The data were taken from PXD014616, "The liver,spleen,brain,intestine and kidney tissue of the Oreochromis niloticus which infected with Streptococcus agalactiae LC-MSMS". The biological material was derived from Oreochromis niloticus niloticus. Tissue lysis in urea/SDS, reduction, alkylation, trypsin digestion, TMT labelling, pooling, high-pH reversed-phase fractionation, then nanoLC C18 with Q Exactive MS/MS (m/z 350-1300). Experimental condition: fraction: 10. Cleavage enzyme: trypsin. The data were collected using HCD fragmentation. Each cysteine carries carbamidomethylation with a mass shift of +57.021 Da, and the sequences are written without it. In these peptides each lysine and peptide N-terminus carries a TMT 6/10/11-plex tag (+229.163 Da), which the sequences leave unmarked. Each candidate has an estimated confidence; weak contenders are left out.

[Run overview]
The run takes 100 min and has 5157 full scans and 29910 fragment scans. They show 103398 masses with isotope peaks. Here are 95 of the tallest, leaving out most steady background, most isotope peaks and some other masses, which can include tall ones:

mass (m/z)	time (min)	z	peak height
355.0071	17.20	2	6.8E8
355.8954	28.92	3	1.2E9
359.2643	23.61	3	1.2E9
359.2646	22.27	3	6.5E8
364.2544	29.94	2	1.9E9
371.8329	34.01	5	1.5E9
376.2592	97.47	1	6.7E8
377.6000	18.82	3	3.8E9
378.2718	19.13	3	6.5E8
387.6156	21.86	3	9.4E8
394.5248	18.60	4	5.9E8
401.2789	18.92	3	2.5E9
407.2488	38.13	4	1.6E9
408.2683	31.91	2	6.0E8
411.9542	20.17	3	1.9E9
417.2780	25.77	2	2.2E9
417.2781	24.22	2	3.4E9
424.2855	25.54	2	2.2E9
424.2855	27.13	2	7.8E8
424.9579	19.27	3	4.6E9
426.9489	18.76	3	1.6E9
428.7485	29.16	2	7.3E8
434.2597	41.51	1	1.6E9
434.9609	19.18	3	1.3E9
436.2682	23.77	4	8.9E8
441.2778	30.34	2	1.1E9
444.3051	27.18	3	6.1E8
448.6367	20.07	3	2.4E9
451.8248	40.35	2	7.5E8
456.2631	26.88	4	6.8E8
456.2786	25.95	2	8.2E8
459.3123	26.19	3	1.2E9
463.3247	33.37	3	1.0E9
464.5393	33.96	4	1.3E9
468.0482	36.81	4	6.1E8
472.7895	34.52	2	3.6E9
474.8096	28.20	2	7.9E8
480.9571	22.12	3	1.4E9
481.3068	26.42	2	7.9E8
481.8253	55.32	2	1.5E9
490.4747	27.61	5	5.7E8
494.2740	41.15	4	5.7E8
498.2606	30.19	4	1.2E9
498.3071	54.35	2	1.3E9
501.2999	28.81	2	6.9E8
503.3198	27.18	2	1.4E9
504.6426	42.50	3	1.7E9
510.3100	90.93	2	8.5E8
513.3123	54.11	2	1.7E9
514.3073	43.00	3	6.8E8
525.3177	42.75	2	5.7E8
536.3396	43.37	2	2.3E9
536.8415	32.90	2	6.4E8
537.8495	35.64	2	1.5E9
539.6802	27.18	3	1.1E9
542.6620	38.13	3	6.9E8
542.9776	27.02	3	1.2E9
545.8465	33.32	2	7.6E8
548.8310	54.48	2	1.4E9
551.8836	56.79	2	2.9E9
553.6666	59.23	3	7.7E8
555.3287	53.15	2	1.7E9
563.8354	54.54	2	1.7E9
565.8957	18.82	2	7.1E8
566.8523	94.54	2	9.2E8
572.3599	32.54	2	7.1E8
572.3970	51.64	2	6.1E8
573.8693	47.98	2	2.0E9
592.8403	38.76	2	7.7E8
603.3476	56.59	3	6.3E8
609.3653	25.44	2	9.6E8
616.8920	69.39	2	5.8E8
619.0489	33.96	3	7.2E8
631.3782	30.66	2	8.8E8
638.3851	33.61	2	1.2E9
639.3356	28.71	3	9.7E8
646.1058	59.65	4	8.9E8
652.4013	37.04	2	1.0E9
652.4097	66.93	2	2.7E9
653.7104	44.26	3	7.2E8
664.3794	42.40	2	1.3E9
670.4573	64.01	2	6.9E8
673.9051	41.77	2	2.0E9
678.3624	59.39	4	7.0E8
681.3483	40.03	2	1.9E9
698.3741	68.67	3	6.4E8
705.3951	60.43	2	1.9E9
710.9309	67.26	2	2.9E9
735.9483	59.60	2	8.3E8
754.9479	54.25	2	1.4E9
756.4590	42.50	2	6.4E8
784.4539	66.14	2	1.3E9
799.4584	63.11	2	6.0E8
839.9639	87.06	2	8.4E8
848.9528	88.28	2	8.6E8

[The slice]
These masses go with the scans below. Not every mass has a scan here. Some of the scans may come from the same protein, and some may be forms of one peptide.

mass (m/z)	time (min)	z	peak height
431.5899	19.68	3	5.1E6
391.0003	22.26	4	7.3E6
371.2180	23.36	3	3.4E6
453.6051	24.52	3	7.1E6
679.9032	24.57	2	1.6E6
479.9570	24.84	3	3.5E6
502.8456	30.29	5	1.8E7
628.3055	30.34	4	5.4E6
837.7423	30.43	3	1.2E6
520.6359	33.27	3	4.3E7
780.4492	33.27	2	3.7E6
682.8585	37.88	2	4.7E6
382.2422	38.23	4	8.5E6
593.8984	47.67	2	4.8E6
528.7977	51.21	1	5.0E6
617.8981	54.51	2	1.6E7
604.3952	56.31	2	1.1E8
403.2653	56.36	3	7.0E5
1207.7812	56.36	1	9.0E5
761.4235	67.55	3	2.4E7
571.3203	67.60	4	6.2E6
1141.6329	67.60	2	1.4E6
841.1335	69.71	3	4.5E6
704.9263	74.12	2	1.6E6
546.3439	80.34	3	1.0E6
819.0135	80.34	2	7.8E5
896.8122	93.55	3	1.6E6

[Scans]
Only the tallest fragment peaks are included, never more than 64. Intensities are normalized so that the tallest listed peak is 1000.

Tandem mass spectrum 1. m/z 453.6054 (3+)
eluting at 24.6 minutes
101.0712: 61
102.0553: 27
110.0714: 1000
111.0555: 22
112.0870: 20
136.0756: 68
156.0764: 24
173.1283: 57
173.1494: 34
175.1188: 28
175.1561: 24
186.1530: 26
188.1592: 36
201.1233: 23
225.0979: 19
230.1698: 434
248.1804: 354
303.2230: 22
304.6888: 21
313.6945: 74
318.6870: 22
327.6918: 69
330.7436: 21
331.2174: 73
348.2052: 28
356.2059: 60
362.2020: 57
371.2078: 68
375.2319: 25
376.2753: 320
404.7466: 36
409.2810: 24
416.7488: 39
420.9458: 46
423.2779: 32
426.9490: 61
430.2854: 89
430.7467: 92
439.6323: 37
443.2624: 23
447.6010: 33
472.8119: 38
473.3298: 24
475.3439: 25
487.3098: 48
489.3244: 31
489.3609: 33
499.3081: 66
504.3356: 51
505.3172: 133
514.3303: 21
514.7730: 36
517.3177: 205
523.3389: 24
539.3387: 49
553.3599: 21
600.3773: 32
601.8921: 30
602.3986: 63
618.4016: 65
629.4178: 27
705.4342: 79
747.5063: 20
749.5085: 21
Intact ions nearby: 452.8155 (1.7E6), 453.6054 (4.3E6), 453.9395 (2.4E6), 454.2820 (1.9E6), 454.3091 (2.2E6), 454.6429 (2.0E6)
Putative IDs:
1. TVSHSLEK (98%)
Protein: a variant or close relative of Fetuin B (LOC100712571, A0A669DJG3)
Matched peaks:
m/z 376.28: y1
m/z 505.32: y2
m/z 618.40: y3
m/z 705.43: y4
m/z 331.22: b1
m/z 430.29: b2
m/z 517.32: b3
m/z 327.69: b4(2+)
m/z 371.21: b5(2+)
m/z 487.31: y2-H2O
m/z 499.31: b3-H2O
m/z 318.69: b4-H2O(2+)
m/z 362.20: b5-H2O(2+)
m/z 303.22: a1
m/z 489.32: a3
m/z 447.60: precursor-H2O(3+)
m/z 173.13: internal SL-CO
m/z 201.12: internal SL
m/z 225.10: internal SH
m/z 102.06: E immonium
m/z 110.07: H immonium
m/z 230.17: cleaved tag

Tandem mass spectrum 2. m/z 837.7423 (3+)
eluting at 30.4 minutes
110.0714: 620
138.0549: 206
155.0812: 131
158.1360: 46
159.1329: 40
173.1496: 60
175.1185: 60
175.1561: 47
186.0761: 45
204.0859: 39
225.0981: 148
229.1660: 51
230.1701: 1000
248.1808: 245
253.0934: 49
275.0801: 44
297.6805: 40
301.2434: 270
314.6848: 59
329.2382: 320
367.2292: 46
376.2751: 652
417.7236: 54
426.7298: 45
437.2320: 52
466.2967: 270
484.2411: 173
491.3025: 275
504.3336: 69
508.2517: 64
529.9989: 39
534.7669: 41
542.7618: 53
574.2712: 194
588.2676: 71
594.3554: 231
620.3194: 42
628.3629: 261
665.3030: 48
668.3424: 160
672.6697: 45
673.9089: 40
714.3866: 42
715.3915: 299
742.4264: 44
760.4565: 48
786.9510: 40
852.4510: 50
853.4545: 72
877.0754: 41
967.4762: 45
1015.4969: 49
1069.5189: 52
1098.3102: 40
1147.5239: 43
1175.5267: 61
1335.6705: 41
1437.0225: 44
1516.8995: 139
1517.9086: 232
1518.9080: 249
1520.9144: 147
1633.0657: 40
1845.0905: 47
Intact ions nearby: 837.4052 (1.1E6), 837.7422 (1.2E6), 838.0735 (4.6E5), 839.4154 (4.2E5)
Putative IDs:
1. VHQFCGGCPGLTDHSHDK isolated at M+1 (99%)
Protein: Fetuin B (LOC100712571, A0A669DJG3)
Matched peaks:
m/z 376.28: y1
m/z 491.30: y2
m/z 628.36: y3
m/z 314.68: y3(2+)
m/z 715.39: y4
m/z 852.45: y5
m/z 426.73: y5(2+)
m/z 967.48: y6
m/z 484.24: y6(2+)
m/z 534.77: y7(2+)
m/z 668.34: y10(2+)
m/z 329.24: b1
m/z 466.30: b2
m/z 594.36: b3
m/z 297.68: b3(2+)
m/z 1015.50: b7
m/z 508.25: b7(2+)
m/z 1175.53: b8
m/z 588.27: b8(2+)
m/z 665.30: b10(2+)
m/z 417.72: y5-H2O(2+)
m/z 301.24: a1
m/z 155.08: internal PG
m/z 225.10: internal HS
m/z 253.09: internal DH
m/z 275.08: internal CGG
m/z 110.07: H immonium
m/z 230.17: cleaved tag
m/z 853.45: y5 isotope

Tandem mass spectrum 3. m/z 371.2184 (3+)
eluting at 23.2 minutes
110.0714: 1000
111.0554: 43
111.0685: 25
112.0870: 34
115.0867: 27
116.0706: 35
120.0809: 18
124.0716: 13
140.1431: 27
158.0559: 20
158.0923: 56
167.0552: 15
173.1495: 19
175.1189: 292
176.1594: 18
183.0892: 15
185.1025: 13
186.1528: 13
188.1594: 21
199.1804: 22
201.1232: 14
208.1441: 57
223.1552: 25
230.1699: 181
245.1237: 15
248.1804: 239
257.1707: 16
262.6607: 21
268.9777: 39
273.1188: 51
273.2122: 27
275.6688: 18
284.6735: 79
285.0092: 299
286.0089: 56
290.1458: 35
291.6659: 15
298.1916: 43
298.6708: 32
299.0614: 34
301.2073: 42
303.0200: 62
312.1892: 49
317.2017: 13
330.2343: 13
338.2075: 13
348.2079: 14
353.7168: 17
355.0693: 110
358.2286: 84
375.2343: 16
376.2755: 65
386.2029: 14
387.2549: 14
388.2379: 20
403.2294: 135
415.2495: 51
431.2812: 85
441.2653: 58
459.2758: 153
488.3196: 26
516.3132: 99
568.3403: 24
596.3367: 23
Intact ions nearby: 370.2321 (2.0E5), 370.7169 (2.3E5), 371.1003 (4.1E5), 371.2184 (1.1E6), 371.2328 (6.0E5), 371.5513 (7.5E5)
Putative IDs:
1. AGTHILDR (98%)
Protein: Tumor necrosis factor receptor type 1-associated DEATH domain protein (tradd, I3JED3)
Matched peaks:
m/z 175.12: y1
m/z 290.15: y2
m/z 403.23: y3
m/z 516.31: y4
m/z 301.21: b1
m/z 358.23: b2
m/z 459.28: b3
m/z 596.34: b4
m/z 298.67: b4(2+)
m/z 158.09: y1-NH3
m/z 273.12: y2-NH3
m/z 386.20: y3-NH3
m/z 441.27: b3-H2O
m/z 273.21: a1
m/z 330.23: a2
m/z 431.28: a3
m/z 568.34: a4
m/z 110.07: H immonium
m/z 112.09: R-NH3 immonium
m/z 230.17: cleaved tag

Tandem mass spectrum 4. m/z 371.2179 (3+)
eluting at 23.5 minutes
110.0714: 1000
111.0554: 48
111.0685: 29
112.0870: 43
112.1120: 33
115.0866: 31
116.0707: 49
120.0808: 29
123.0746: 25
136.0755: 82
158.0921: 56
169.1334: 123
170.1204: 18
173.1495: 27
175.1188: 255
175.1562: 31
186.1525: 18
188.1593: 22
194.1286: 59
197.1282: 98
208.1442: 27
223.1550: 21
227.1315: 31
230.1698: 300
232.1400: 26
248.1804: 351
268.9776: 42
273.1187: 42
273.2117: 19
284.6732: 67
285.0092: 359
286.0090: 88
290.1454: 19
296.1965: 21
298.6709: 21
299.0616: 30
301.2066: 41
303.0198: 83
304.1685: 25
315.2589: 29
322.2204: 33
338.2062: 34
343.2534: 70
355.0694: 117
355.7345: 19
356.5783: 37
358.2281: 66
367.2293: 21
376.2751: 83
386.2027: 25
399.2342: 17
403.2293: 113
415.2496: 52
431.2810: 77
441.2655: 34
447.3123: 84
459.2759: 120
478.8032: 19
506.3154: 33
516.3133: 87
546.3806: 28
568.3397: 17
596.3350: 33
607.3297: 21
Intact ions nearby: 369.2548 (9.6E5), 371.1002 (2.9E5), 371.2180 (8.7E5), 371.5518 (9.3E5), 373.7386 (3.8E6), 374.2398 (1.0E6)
Same precursor as scan 3 and at about the same time. The peaks in common include scan 3's b2, b3, b4, b4(2+), y1, y2, y3 and y4.
Putative IDs:
1. AGTHILDR (95%)
Protein: Tumor necrosis factor receptor type 1-associated DEATH domain protein (tradd, I3JED3)
Matched peaks:
m/z 175.12: y1
m/z 290.15: y2
m/z 403.23: y3
m/z 516.31: y4
m/z 301.21: b1
m/z 358.23: b2
m/z 459.28: b3
m/z 596.34: b4
m/z 298.67: b4(2+)
m/z 158.09: y1-NH3
m/z 273.12: y2-NH3
m/z 386.20: y3-NH3
m/z 441.27: b3-H2O
m/z 273.21: a1
m/z 431.28: a3
m/z 568.34: a4
m/z 110.07: H immonium
m/z 112.09: R-NH3 immonium
m/z 230.17: cleaved tag

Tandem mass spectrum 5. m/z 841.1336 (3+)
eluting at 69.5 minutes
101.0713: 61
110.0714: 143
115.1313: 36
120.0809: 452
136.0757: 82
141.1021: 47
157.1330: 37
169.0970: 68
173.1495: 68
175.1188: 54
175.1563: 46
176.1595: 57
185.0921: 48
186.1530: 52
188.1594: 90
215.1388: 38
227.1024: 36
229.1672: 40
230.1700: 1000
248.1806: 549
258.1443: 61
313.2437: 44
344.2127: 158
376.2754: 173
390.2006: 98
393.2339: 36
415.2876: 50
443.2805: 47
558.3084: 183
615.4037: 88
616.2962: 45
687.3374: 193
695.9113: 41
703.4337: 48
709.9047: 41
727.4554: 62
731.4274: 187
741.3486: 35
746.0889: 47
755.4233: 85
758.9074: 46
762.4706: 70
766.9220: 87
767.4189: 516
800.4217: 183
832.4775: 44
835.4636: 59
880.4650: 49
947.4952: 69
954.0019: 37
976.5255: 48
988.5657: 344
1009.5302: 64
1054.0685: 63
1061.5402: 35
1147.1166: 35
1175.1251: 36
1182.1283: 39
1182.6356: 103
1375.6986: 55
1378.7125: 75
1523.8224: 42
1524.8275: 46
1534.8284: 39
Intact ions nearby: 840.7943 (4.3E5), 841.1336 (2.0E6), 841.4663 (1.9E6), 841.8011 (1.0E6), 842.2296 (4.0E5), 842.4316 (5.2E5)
Putative IDs:
1. NVDELFNKDPEFKPAA (99%)
Protein: Fetuin B (LOC100712571, A0A669DJG3)
Matched peaks:
m/z 258.14: y3
m/z 615.40: y4
m/z 762.47: y5
m/z 988.57: y7
m/z 344.21: b1
m/z 443.28: b2
m/z 558.31: b3
m/z 947.50: b6
m/z 1061.54: b7
m/z 709.90: b8(2+)
m/z 767.42: b9(2+)
m/z 880.47: b11(2+)
m/z 954.00: b12(2+)
m/z 758.91: b9-NH3(2+)
m/z 415.29: a2
m/z 835.46: precursor-NH3(3+)
m/z 390.20: internal ELF
m/z 731.43: internal PEFK
m/z 120.08: F immonium
m/z 230.17: cleaved tag

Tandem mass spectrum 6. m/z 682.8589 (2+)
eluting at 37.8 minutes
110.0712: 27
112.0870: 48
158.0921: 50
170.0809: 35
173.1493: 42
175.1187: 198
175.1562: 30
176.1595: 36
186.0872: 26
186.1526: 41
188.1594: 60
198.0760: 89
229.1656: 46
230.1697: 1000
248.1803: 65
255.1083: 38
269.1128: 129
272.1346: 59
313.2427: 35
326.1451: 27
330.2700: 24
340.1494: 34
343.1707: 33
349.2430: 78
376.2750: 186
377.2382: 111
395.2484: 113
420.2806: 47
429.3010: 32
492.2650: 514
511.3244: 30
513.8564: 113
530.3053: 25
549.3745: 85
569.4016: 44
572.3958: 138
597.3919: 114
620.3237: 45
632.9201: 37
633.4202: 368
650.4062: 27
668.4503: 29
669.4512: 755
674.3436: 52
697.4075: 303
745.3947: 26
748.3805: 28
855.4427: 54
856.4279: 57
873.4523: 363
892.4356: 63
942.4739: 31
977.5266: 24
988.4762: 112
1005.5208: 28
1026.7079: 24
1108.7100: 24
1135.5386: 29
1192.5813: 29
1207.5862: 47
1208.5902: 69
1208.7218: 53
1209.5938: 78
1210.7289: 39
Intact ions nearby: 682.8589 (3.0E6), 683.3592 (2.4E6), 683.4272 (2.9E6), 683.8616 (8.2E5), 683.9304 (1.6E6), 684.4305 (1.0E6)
Putative IDs:
1. FN[Deamidated]QQSGLANR (99%)
Protein: Fetuin B (LOC100712571, A0A669DJG3)
Matched peaks:
m/z 175.12: y1
m/z 530.31: y5
m/z 745.39: y7
m/z 873.45: y8
m/z 988.48: y9
m/z 377.24: b1
m/z 492.27: b2
m/z 620.32: b3
m/z 748.38: b4
m/z 892.44: b6
m/z 1005.52: b7
m/z 158.09: y1-NH3
m/z 272.13: y2-NH3
m/z 343.17: y3-NH3
m/z 855.44: y8-H2O
m/z 856.43: y8-NH3
m/z 349.24: a1
m/z 977.53: a7
m/z 674.34: precursor-NH3(2+)
m/z 112.09: R-NH3 immonium
m/z 230.17: cleaved tag

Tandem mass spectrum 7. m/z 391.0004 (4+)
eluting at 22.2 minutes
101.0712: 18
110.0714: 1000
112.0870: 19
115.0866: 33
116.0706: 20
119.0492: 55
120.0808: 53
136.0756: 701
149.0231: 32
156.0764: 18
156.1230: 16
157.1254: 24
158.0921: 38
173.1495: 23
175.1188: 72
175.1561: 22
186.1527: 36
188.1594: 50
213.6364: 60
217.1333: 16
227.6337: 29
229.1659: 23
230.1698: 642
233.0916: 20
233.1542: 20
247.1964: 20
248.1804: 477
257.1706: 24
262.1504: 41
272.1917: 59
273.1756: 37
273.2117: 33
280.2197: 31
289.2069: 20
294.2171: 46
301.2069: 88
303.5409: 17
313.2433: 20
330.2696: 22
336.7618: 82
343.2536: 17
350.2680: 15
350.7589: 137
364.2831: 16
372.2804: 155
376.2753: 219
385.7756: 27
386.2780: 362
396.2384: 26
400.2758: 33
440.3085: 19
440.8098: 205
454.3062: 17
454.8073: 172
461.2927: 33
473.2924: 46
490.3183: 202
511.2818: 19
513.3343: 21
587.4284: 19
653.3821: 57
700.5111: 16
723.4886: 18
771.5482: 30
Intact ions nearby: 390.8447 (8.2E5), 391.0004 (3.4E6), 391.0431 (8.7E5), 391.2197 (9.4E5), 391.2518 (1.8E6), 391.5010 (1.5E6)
Putative IDs:
1. IKAYNHK (40%)
Protein: Contactin-2 (cntn2, I3JC05), if the peptide is right
Matched peaks:
m/z 376.28: y1
m/z 513.33: y2
m/z 257.17: y2(2+)
m/z 343.25: b1
m/z 700.51: b2
m/z 350.76: b2(2+)
m/z 771.55: b3
m/z 386.28: b3(2+)
m/z 110.07: H immonium
m/z 136.08: Y immonium
m/z 230.17: cleaved tag

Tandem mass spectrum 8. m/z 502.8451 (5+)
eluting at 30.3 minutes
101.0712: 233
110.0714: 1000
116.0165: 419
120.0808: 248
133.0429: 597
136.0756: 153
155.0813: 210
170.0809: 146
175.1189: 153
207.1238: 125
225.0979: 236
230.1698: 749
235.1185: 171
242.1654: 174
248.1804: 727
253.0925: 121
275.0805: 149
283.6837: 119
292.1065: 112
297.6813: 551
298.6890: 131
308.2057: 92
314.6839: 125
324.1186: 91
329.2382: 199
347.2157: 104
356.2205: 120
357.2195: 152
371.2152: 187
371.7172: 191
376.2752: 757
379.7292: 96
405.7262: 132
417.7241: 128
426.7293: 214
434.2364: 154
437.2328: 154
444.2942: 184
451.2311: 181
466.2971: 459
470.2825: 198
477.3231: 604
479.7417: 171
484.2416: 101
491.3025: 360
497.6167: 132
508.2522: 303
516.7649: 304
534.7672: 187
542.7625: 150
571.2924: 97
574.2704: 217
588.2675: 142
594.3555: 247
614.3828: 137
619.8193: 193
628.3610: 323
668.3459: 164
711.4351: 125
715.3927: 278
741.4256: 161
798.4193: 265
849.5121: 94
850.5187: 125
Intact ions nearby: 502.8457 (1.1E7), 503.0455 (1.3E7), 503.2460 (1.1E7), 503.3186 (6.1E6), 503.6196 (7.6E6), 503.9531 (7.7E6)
Putative IDs:
1. VHQFCGGCPGLTDHSHDK (99%)
Protein: Fetuin B (LOC100712571, A0A669DJG3)
Matched peaks:
m/z 376.28: y1
m/z 491.30: y2
m/z 628.36: y3
m/z 314.68: y3(2+)
m/z 715.39: y4
m/z 426.73: y5(2+)
m/z 484.24: y6(2+)
m/z 534.77: y7(2+)
m/z 619.82: y9(2+)
m/z 668.35: y10(2+)
m/z 329.24: b1
m/z 466.30: b2
m/z 594.36: b3
m/z 297.68: b3(2+)
m/z 741.43: b4
m/z 371.22: b4(2+)
m/z 451.23: b5(2+)
m/z 479.74: b6(2+)
m/z 508.25: b7(2+)
m/z 588.27: b8(2+)
m/z 417.72: y5-H2O(2+)
m/z 155.08: internal PG
m/z 225.10: internal HS
m/z 253.09: internal DH
m/z 275.08: internal CGG
m/z 101.07: Q immonium
m/z 110.07: H immonium
m/z 120.08: F immonium
m/z 133.04: C(cam) immonium
m/z 230.17: cleaved tag

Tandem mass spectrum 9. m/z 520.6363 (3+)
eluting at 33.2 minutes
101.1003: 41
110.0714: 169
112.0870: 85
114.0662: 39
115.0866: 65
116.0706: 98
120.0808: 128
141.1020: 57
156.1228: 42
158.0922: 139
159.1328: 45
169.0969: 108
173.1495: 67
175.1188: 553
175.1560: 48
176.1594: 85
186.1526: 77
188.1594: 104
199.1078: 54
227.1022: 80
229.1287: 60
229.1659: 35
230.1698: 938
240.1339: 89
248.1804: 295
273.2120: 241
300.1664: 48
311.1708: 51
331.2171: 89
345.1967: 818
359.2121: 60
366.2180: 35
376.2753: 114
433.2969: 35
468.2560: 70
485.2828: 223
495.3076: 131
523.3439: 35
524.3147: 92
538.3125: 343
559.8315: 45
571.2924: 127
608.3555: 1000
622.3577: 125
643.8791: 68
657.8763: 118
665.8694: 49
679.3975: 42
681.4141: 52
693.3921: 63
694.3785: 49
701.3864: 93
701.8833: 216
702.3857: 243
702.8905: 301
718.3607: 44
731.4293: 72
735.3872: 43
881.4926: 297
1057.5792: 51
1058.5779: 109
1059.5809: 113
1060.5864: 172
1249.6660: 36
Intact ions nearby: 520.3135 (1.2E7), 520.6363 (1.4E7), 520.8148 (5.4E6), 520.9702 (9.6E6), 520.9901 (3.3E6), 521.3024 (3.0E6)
Putative IDs:
1. DPEFKPAAAR (99%)
Protein: Fetuin B (LOC100712571, A0A669DJG3)
Matched peaks:
m/z 175.12: y1
m/z 485.28: y5
m/z 495.31: y7(2+)
m/z 559.83: y8(2+)
m/z 608.36: y9(2+)
m/z 345.20: b1
m/z 571.29: b3
m/z 718.36: b4
m/z 538.31: b5(2+)
m/z 622.36: b7(2+)
m/z 657.88: b8(2+)
m/z 693.39: b9(2+)
m/z 158.09: y1-NH3
m/z 229.13: y2-NH3
m/z 300.17: y3-NH3
m/z 468.26: y5-NH3
m/z 141.10: internal PA-CO
m/z 169.10: internal PA
m/z 199.11: internal PE-CO
m/z 227.10: internal PE
m/z 240.13: internal PAA
m/z 311.17: internal PAAA
m/z 731.43: internal PEFK
m/z 112.09: R-NH3 immonium
m/z 120.08: F immonium
m/z 230.17: cleaved tag

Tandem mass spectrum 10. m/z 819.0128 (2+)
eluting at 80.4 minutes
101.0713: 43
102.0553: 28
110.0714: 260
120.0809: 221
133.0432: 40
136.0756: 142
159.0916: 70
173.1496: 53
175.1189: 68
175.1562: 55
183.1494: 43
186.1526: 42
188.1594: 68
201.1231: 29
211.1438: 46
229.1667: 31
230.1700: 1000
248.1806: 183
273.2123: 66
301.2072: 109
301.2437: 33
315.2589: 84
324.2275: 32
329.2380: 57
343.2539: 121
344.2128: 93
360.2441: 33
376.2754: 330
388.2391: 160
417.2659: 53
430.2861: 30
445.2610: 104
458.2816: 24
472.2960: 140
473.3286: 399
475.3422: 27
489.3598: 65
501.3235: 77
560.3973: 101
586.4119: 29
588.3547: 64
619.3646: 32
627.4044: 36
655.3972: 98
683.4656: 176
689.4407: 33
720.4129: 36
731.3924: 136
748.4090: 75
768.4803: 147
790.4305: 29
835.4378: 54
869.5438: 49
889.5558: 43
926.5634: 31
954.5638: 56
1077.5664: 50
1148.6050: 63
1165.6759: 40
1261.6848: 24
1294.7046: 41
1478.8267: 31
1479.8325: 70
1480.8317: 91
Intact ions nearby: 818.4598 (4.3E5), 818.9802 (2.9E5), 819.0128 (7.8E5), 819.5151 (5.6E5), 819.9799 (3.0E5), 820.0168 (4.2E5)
Putative IDs:
1. NTPLLWPLPK (99%)
Protein: Si:ch211-210c8.6 (si:ch211-210c8.6, A0A669EQA4)
Matched peaks:
m/z 376.28: y1
m/z 473.33: y2
m/z 586.41: y3
m/z 683.47: y4
m/z 869.54: y5
m/z 344.21: b1
m/z 445.26: b2
m/z 655.40: b4
m/z 768.48: b5
m/z 954.56: b6
m/z 417.27: a2
m/z 627.40: a4
m/z 926.56: a6
m/z 324.23: internal PLL
m/z 159.09: W immonium
m/z 230.17: cleaved tag
Further peaks fit a co-eluting peptide: LEFESLEALK (2+), giving b2 472.30, y2 489.36, y3 560.40, b3 619.36, y4 689.44, b4 748.41, b5 835.44, y6 889.56, b7 1077.57, b8 1148.61, b9 1261.68, y9 1294.70

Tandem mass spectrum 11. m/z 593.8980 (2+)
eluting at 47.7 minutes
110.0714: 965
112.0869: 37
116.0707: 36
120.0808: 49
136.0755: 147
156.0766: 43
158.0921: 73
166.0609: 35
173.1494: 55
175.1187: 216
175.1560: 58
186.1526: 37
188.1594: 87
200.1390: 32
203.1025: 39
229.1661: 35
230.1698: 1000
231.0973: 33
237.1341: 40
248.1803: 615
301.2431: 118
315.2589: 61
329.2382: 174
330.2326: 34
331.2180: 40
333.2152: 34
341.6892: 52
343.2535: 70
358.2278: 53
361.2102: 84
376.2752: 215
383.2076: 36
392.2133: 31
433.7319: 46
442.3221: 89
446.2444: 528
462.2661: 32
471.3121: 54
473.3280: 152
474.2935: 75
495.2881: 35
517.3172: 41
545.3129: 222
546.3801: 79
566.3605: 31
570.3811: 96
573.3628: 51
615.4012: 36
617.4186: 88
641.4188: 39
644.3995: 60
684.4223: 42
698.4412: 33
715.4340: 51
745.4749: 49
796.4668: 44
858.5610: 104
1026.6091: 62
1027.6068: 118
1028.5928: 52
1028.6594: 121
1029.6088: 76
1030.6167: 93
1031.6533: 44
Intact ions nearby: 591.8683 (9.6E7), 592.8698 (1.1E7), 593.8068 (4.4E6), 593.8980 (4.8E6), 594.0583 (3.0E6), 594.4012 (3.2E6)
Putative IDs:
1. VLQAGLK (90%)
Protein: Aminomethyltransferase (AMT, A0A669CRS2)
Matched peaks:
m/z 376.28: y1
m/z 546.38: y3
m/z 617.42: y4
m/z 745.47: y5
m/z 858.56: y6
m/z 329.24: b1
m/z 442.32: b2
m/z 570.38: b3
m/z 641.42: b4
m/z 698.44: b5
m/z 301.24: a1
m/z 230.17: cleaved tag

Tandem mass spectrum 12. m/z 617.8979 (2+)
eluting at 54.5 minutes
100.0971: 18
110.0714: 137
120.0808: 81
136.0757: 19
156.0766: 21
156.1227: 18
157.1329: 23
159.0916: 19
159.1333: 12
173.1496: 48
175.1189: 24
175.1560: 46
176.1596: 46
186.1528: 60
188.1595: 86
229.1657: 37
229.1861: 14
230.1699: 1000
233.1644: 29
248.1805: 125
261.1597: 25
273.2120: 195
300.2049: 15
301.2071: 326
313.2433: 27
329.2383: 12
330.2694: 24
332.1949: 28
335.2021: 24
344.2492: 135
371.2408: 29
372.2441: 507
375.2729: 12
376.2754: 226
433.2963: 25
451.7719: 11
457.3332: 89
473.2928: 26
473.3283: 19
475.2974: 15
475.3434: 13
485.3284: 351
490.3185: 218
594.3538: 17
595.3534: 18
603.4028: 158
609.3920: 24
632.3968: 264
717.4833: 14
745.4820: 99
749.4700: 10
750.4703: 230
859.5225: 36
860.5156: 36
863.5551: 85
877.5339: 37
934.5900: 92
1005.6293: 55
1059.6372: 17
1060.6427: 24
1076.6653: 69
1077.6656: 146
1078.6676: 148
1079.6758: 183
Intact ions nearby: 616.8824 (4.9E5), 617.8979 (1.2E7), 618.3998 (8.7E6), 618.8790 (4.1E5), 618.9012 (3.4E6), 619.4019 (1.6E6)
Putative IDs:
1. AAIFINK (95%)
Protein: Fetuin B (LOC100712571, A0A669DJG3)
Matched peaks:
m/z 376.28: y1
m/z 490.32: y2
m/z 603.40: y3
m/z 750.47: y4
m/z 863.56: y5
m/z 934.59: y6
m/z 301.21: b1
m/z 372.24: b2
m/z 485.33: b3
m/z 632.40: b4
m/z 745.48: b5
m/z 859.52: b6
m/z 473.29: y2-NH3
m/z 273.21: a1
m/z 344.25: a2
m/z 457.33: a3
m/z 717.48: a5
m/z 609.39: precursor-NH3(2+)
m/z 233.16: internal IF-CO
m/z 261.16: internal IF
m/z 332.19: internal AIF
m/z 120.08: F immonium
m/z 230.17: cleaved tag

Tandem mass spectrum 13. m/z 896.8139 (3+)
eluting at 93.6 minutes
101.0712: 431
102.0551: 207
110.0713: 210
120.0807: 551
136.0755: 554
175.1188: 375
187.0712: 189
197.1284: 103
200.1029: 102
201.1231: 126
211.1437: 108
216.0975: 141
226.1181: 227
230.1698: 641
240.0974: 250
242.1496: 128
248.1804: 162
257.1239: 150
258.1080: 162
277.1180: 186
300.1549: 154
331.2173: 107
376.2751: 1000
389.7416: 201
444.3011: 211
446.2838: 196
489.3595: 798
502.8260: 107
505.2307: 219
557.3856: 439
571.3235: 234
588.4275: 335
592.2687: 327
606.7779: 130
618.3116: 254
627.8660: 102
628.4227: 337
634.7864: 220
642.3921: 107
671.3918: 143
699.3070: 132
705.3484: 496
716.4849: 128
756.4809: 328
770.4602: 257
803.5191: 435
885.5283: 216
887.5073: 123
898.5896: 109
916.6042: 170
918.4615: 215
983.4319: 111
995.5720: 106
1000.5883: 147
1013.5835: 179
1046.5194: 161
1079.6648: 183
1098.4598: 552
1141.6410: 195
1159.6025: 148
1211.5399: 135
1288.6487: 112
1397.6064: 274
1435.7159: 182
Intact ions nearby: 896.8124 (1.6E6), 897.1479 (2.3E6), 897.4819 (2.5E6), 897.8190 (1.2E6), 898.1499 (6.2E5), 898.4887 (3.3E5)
Putative IDs:
1. CDISYDDLGELVYLSQVLK (99%)
Protein: Cytochrome P450, family 46, subfamily A, polypeptide 1, tandem duplicate 2 (LOC102077122, A0A669EMK8)
Matched peaks:
m/z 376.28: y1
m/z 489.36: y2
m/z 588.43: y3
m/z 716.48: y4
m/z 803.52: y5
m/z 916.60: y6
m/z 1079.66: y7
m/z 505.23: b2
m/z 618.31: b3
m/z 705.35: b4
m/z 983.43: b6
m/z 1098.46: b7
m/z 1211.54: b8
m/z 1397.61: b10
m/z 898.59: y6-H2O
m/z 300.15: internal LGE
m/z 101.07: Q immonium
m/z 102.06: E immonium
m/z 136.08: Y immonium
m/z 230.17: cleaved tag
Further peaks fit a co-eluting peptide: TIIAQEQQIFELQNVISSNER (3+), giving y1 175.12, b2 444.30, b3 557.39, y5 592.27, b4 628.42, b5 756.48, b6 885.53, y8 918.46, b7 1013.58, y9 1046.52, b8 1141.64, y10 1159.60, y11 1288.65, y12 1435.72

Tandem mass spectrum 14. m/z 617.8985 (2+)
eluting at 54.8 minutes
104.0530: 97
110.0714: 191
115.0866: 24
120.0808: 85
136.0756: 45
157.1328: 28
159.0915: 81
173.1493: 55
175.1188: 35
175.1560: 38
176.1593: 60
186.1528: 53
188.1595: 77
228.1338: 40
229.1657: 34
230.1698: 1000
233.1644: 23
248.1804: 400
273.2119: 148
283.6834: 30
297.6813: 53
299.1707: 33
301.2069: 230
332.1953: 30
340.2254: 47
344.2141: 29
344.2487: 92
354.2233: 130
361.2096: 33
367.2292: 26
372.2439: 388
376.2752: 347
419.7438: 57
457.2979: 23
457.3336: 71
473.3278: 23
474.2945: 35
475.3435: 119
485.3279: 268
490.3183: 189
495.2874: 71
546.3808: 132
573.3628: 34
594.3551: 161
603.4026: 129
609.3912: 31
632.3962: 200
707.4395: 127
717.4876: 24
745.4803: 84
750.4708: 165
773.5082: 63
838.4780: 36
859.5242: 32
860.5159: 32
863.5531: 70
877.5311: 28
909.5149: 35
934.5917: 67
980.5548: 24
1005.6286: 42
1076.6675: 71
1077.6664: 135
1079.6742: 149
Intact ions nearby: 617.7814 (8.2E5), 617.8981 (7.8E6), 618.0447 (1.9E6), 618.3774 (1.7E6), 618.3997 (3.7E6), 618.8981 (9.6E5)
Same precursor as scan 12 and at about the same time. The peaks in common include that scan's b5, b6, y1, y2, y3, y4, y5 and y6.
Putative IDs:
1. AAIFINK (95%)
Protein: Fetuin B (LOC100712571, A0A669DJG3)
Matched peaks:
m/z 376.28: y1
m/z 490.32: y2
m/z 603.40: y3
m/z 750.47: y4
m/z 863.55: y5
m/z 934.59: y6
m/z 301.21: b1
m/z 372.24: b2
m/z 485.33: b3
m/z 632.40: b4
m/z 745.48: b5
m/z 859.52: b6
m/z 367.23: y4-NH3(2+)
m/z 273.21: a1
m/z 344.25: a2
m/z 457.33: a3
m/z 717.49: a5
m/z 609.39: precursor-NH3(2+)
m/z 332.20: internal AIF
m/z 120.08: F immonium
m/z 230.17: cleaved tag

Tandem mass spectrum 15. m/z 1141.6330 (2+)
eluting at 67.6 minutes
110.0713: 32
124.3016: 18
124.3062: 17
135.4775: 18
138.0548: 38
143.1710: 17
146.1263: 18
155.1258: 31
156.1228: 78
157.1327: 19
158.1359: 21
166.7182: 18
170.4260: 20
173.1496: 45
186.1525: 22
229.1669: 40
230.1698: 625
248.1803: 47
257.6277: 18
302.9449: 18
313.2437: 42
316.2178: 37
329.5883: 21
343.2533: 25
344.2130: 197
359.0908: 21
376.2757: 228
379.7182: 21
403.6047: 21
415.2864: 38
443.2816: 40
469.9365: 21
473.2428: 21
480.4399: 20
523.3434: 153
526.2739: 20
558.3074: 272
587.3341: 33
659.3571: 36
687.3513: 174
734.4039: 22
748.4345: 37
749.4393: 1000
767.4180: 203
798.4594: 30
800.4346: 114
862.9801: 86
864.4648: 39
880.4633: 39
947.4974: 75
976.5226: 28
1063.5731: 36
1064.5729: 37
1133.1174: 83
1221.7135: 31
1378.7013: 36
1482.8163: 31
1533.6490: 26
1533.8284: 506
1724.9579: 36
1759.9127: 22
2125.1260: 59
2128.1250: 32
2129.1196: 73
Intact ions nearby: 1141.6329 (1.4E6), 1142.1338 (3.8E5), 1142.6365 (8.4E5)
Against scan 5, this peptide measures about 239.13 Da lighter. Recurring here: that scan's b1, b2, b3, b6, b9(2+) and b11(2+). Moved by the same mass: scan 5's y4 to 376.28 (y1 here), y5 to 523.34 (y2 here), y7 to 749.44 (y4 here).
Putative IDs:
1. NVDELFNKDPEFK (99%)
Protein: Fetuin B (LOC100712571, A0A669DJG3)
Matched peaks:
m/z 376.28: y1
m/z 523.34: y2
m/z 749.44: y4
m/z 864.46: y5
m/z 1221.71: y6
m/z 1482.82: y8
m/z 798.46: y9(2+)
m/z 1724.96: y10
m/z 862.98: y10(2+)
m/z 344.21: b1
m/z 443.28: b2
m/z 558.31: b3
m/z 687.35: b4
m/z 800.43: b5
m/z 947.50: b6
m/z 1533.83: b9
m/z 767.42: b9(2+)
m/z 1759.91: b11
m/z 880.46: b11(2+)
m/z 316.22: a1
m/z 415.29: a2
m/z 659.36: a4
m/z 1133.12: precursor-NH3(2+)
m/z 587.33: internal NKD
m/z 734.40: internal FNKD
m/z 230.17: cleaved tag

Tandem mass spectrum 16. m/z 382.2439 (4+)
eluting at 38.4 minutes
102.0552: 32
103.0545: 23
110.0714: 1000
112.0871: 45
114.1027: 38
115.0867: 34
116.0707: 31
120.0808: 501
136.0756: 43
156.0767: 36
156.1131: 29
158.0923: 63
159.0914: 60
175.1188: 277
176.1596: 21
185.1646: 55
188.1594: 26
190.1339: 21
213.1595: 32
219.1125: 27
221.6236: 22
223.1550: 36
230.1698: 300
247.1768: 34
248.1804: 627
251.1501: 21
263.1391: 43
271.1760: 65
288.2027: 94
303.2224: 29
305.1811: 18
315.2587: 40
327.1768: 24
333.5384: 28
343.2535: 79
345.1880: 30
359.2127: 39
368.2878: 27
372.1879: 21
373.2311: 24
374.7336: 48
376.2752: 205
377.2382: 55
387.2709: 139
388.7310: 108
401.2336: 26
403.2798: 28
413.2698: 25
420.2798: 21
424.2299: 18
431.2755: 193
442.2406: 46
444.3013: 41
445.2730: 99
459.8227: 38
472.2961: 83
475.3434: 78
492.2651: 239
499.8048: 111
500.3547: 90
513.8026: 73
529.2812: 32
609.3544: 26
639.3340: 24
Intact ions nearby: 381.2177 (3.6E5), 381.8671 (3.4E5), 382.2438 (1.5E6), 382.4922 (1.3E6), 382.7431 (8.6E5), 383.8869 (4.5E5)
Putative IDs: unidentified

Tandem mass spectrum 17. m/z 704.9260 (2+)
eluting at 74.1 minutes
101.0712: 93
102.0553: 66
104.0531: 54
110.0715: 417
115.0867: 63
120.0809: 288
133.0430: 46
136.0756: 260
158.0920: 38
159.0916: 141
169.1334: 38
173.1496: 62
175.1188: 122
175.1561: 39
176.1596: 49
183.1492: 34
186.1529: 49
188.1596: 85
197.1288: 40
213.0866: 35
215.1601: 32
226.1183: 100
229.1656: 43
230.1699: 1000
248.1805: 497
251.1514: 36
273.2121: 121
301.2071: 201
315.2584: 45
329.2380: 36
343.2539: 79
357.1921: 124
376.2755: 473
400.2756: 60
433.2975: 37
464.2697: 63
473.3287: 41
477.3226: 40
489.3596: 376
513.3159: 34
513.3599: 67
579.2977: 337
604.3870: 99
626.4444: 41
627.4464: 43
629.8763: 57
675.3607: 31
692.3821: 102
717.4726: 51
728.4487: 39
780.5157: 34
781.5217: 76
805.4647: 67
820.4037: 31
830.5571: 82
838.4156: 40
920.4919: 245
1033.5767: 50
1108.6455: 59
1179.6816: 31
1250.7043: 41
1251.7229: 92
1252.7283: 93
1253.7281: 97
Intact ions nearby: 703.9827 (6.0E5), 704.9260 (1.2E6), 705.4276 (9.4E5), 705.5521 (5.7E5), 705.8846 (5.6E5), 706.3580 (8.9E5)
Putative IDs:
1. M[Oxidation]TTLLDLK (70%)
Protein: BAI1 associated protein 3 (BAIAP3, I3IYS5), if the peptide is right
Matched peaks:
m/z 376.28: y1
m/z 489.36: y2
m/z 604.39: y3
m/z 717.47: y4
m/z 830.56: y5
m/z 579.30: b3
m/z 692.38: b4
m/z 805.46: b5
m/z 920.49: b6
m/z 1033.58: b7
m/z 104.05: M immonium
m/z 230.17: cleaved tag

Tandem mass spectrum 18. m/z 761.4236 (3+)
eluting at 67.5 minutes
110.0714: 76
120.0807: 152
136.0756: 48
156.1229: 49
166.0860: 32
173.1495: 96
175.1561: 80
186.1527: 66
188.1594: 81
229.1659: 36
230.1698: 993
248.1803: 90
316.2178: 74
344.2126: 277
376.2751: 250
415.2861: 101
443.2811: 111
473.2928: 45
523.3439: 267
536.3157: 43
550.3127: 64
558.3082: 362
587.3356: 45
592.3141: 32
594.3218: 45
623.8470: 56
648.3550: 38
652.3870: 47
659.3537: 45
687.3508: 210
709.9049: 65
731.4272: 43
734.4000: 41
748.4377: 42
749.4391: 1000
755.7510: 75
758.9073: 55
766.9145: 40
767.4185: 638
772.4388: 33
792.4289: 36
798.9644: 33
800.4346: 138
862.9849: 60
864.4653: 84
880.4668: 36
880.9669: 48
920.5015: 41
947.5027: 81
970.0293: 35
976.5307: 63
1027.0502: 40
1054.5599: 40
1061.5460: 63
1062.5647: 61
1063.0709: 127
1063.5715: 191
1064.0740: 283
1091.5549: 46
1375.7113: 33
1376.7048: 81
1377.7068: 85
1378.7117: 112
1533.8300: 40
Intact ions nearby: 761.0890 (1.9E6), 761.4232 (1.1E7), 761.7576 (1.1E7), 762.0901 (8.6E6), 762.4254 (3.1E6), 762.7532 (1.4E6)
The same neutral mass as scan 15, in a different charge state and at about the same time. The peaks in common include that scan's b9, b9(2+), b11(2+), y1, y2, y4, y5 and y10(2+).
Putative IDs:
1. NVDELFNKDPEFK (99%)
Protein: Fetuin B (LOC100712571, A0A669DJG3)
Matched peaks:
m/z 376.28: y1
m/z 523.34: y2
m/z 652.39: y3
m/z 749.44: y4
m/z 864.47: y5
m/z 862.98: y10(2+)
m/z 920.50: y11(2+)
m/z 970.03: y12(2+)
m/z 344.21: b1
m/z 443.28: b2
m/z 558.31: b3
m/z 687.35: b4
m/z 800.43: b5
m/z 947.50: b6
m/z 1061.55: b7
m/z 709.90: b8(2+)
m/z 1533.83: b9
m/z 767.42: b9(2+)
m/z 880.47: b11(2+)
m/z 731.43: y4-H2O
m/z 758.91: b9-NH3(2+)
m/z 316.22: a1
m/z 415.29: a2
m/z 659.35: a4
m/z 772.44: a5
m/z 755.75: precursor-NH3(3+)
m/z 473.29: internal KD
m/z 587.34: internal NKD
m/z 734.40: internal FNKD
m/z 120.08: F immonium
m/z 230.17: cleaved tag
m/z 880.97: b11(2+) isotope

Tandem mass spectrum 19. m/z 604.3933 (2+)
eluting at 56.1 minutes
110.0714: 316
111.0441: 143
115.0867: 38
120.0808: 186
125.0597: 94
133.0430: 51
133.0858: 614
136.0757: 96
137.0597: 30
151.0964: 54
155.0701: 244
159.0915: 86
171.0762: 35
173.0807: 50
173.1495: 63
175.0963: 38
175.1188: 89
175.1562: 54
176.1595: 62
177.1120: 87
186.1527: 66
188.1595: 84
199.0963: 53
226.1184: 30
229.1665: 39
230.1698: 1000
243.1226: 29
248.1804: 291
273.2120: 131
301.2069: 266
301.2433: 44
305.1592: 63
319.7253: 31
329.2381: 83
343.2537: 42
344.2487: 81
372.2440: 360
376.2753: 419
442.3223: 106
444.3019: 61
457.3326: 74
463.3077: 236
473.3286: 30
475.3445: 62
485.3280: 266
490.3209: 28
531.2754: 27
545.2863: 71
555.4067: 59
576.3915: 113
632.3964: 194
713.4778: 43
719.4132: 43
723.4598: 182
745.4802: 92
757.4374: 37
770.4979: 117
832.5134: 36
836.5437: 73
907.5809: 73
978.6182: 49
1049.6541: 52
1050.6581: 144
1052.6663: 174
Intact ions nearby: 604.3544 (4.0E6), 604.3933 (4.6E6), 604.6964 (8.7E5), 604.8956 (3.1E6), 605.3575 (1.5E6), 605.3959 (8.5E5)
Putative IDs:
1. AAIFISK (85%)
Protein: a variant or close relative of Fetuin B (LOC100712571, A0A669DJG3)
Matched peaks:
m/z 376.28: y1
m/z 463.31: y2
m/z 576.39: y3
m/z 723.46: y4
m/z 836.54: y5
m/z 907.58: y6
m/z 301.21: b1
m/z 372.24: b2
m/z 485.33: b3
m/z 632.40: b4
m/z 745.48: b5
m/z 832.51: b6
m/z 273.21: a1
m/z 344.25: a2
m/z 457.33: a3
m/z 120.08: F immonium
m/z 230.17: cleaved tag

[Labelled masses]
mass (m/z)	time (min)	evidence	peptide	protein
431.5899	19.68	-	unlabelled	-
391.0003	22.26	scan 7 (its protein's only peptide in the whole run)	IKAYNHK (only a guess)	cntn2, if the peptide is right (rests on one peptide)
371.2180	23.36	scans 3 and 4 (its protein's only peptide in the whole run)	AGTHILDR	tradd (rests on one peptide)
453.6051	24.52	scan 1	TVSHSLEK	a variant or close relative of Fetuin B (A0A669DJG3)
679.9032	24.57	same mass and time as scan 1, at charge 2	TVSHSLEK	a variant or close relative of Fetuin B (A0A669DJG3)
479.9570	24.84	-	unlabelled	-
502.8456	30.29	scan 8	VHQFCGGCPGLTDHSHDK	Fetuin B (A0A669DJG3)
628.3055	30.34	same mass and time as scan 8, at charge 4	VHQFCGGCPGLTDHSHDK	Fetuin B (A0A669DJG3)
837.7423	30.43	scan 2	VHQFCGGCPGLTDHSHDK isolated at M+1	Fetuin B (A0A669DJG3)
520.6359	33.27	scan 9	DPEFKPAAAR	Fetuin B (A0A669DJG3)
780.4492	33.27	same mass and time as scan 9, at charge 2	DPEFKPAAAR	Fetuin B (A0A669DJG3)
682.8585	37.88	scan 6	FN[Deamidated]QQSGLANR	Fetuin B (A0A669DJG3)
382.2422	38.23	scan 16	unlabelled	-
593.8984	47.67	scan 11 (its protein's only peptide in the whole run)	VLQAGLK	AMT (rests on one peptide)
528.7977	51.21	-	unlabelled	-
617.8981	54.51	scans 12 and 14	AAIFINK	Fetuin B (A0A669DJG3)
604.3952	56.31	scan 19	AAIFISK	a variant or close relative of Fetuin B (A0A669DJG3)
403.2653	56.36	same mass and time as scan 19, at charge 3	AAIFISK	a variant or close relative of Fetuin B (A0A669DJG3)
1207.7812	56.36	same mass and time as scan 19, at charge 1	AAIFISK	a variant or close relative of Fetuin B (A0A669DJG3)
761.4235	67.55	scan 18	NVDELFNKDPEFK	Fetuin B (A0A669DJG3)
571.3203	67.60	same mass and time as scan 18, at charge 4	NVDELFNKDPEFK	Fetuin B (A0A669DJG3)
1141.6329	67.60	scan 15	NVDELFNKDPEFK	Fetuin B (A0A669DJG3)
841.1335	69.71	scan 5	NVDELFNKDPEFKPAA	Fetuin B (A0A669DJG3)
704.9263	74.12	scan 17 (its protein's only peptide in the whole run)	M[Oxidation]TTLLDLK (uncertain)	BAIAP3, if the peptide is right (rests on one peptide)
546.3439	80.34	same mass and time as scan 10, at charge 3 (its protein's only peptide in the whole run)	NTPLLWPLPK	si:ch211-210c8.6 (rests on one peptide)
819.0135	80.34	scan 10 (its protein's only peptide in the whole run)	NTPLLWPLPK	si:ch211-210c8.6 (rests on one peptide)
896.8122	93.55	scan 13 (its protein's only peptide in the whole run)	CDISYDDLGELVYLSQVLK	Cytochrome P450, family 46, subfamily A, polypeptide 1, tandem duplicate 2 (A0A669EMK8) (rests on one peptide)

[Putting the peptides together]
- Scans 1, 2, 5, 6, 8, 9, 12, 14, 15, 18 and 19: 8 peptides of Fetuin B (LOC100712571, A0A669DJG3) or of its close relatives.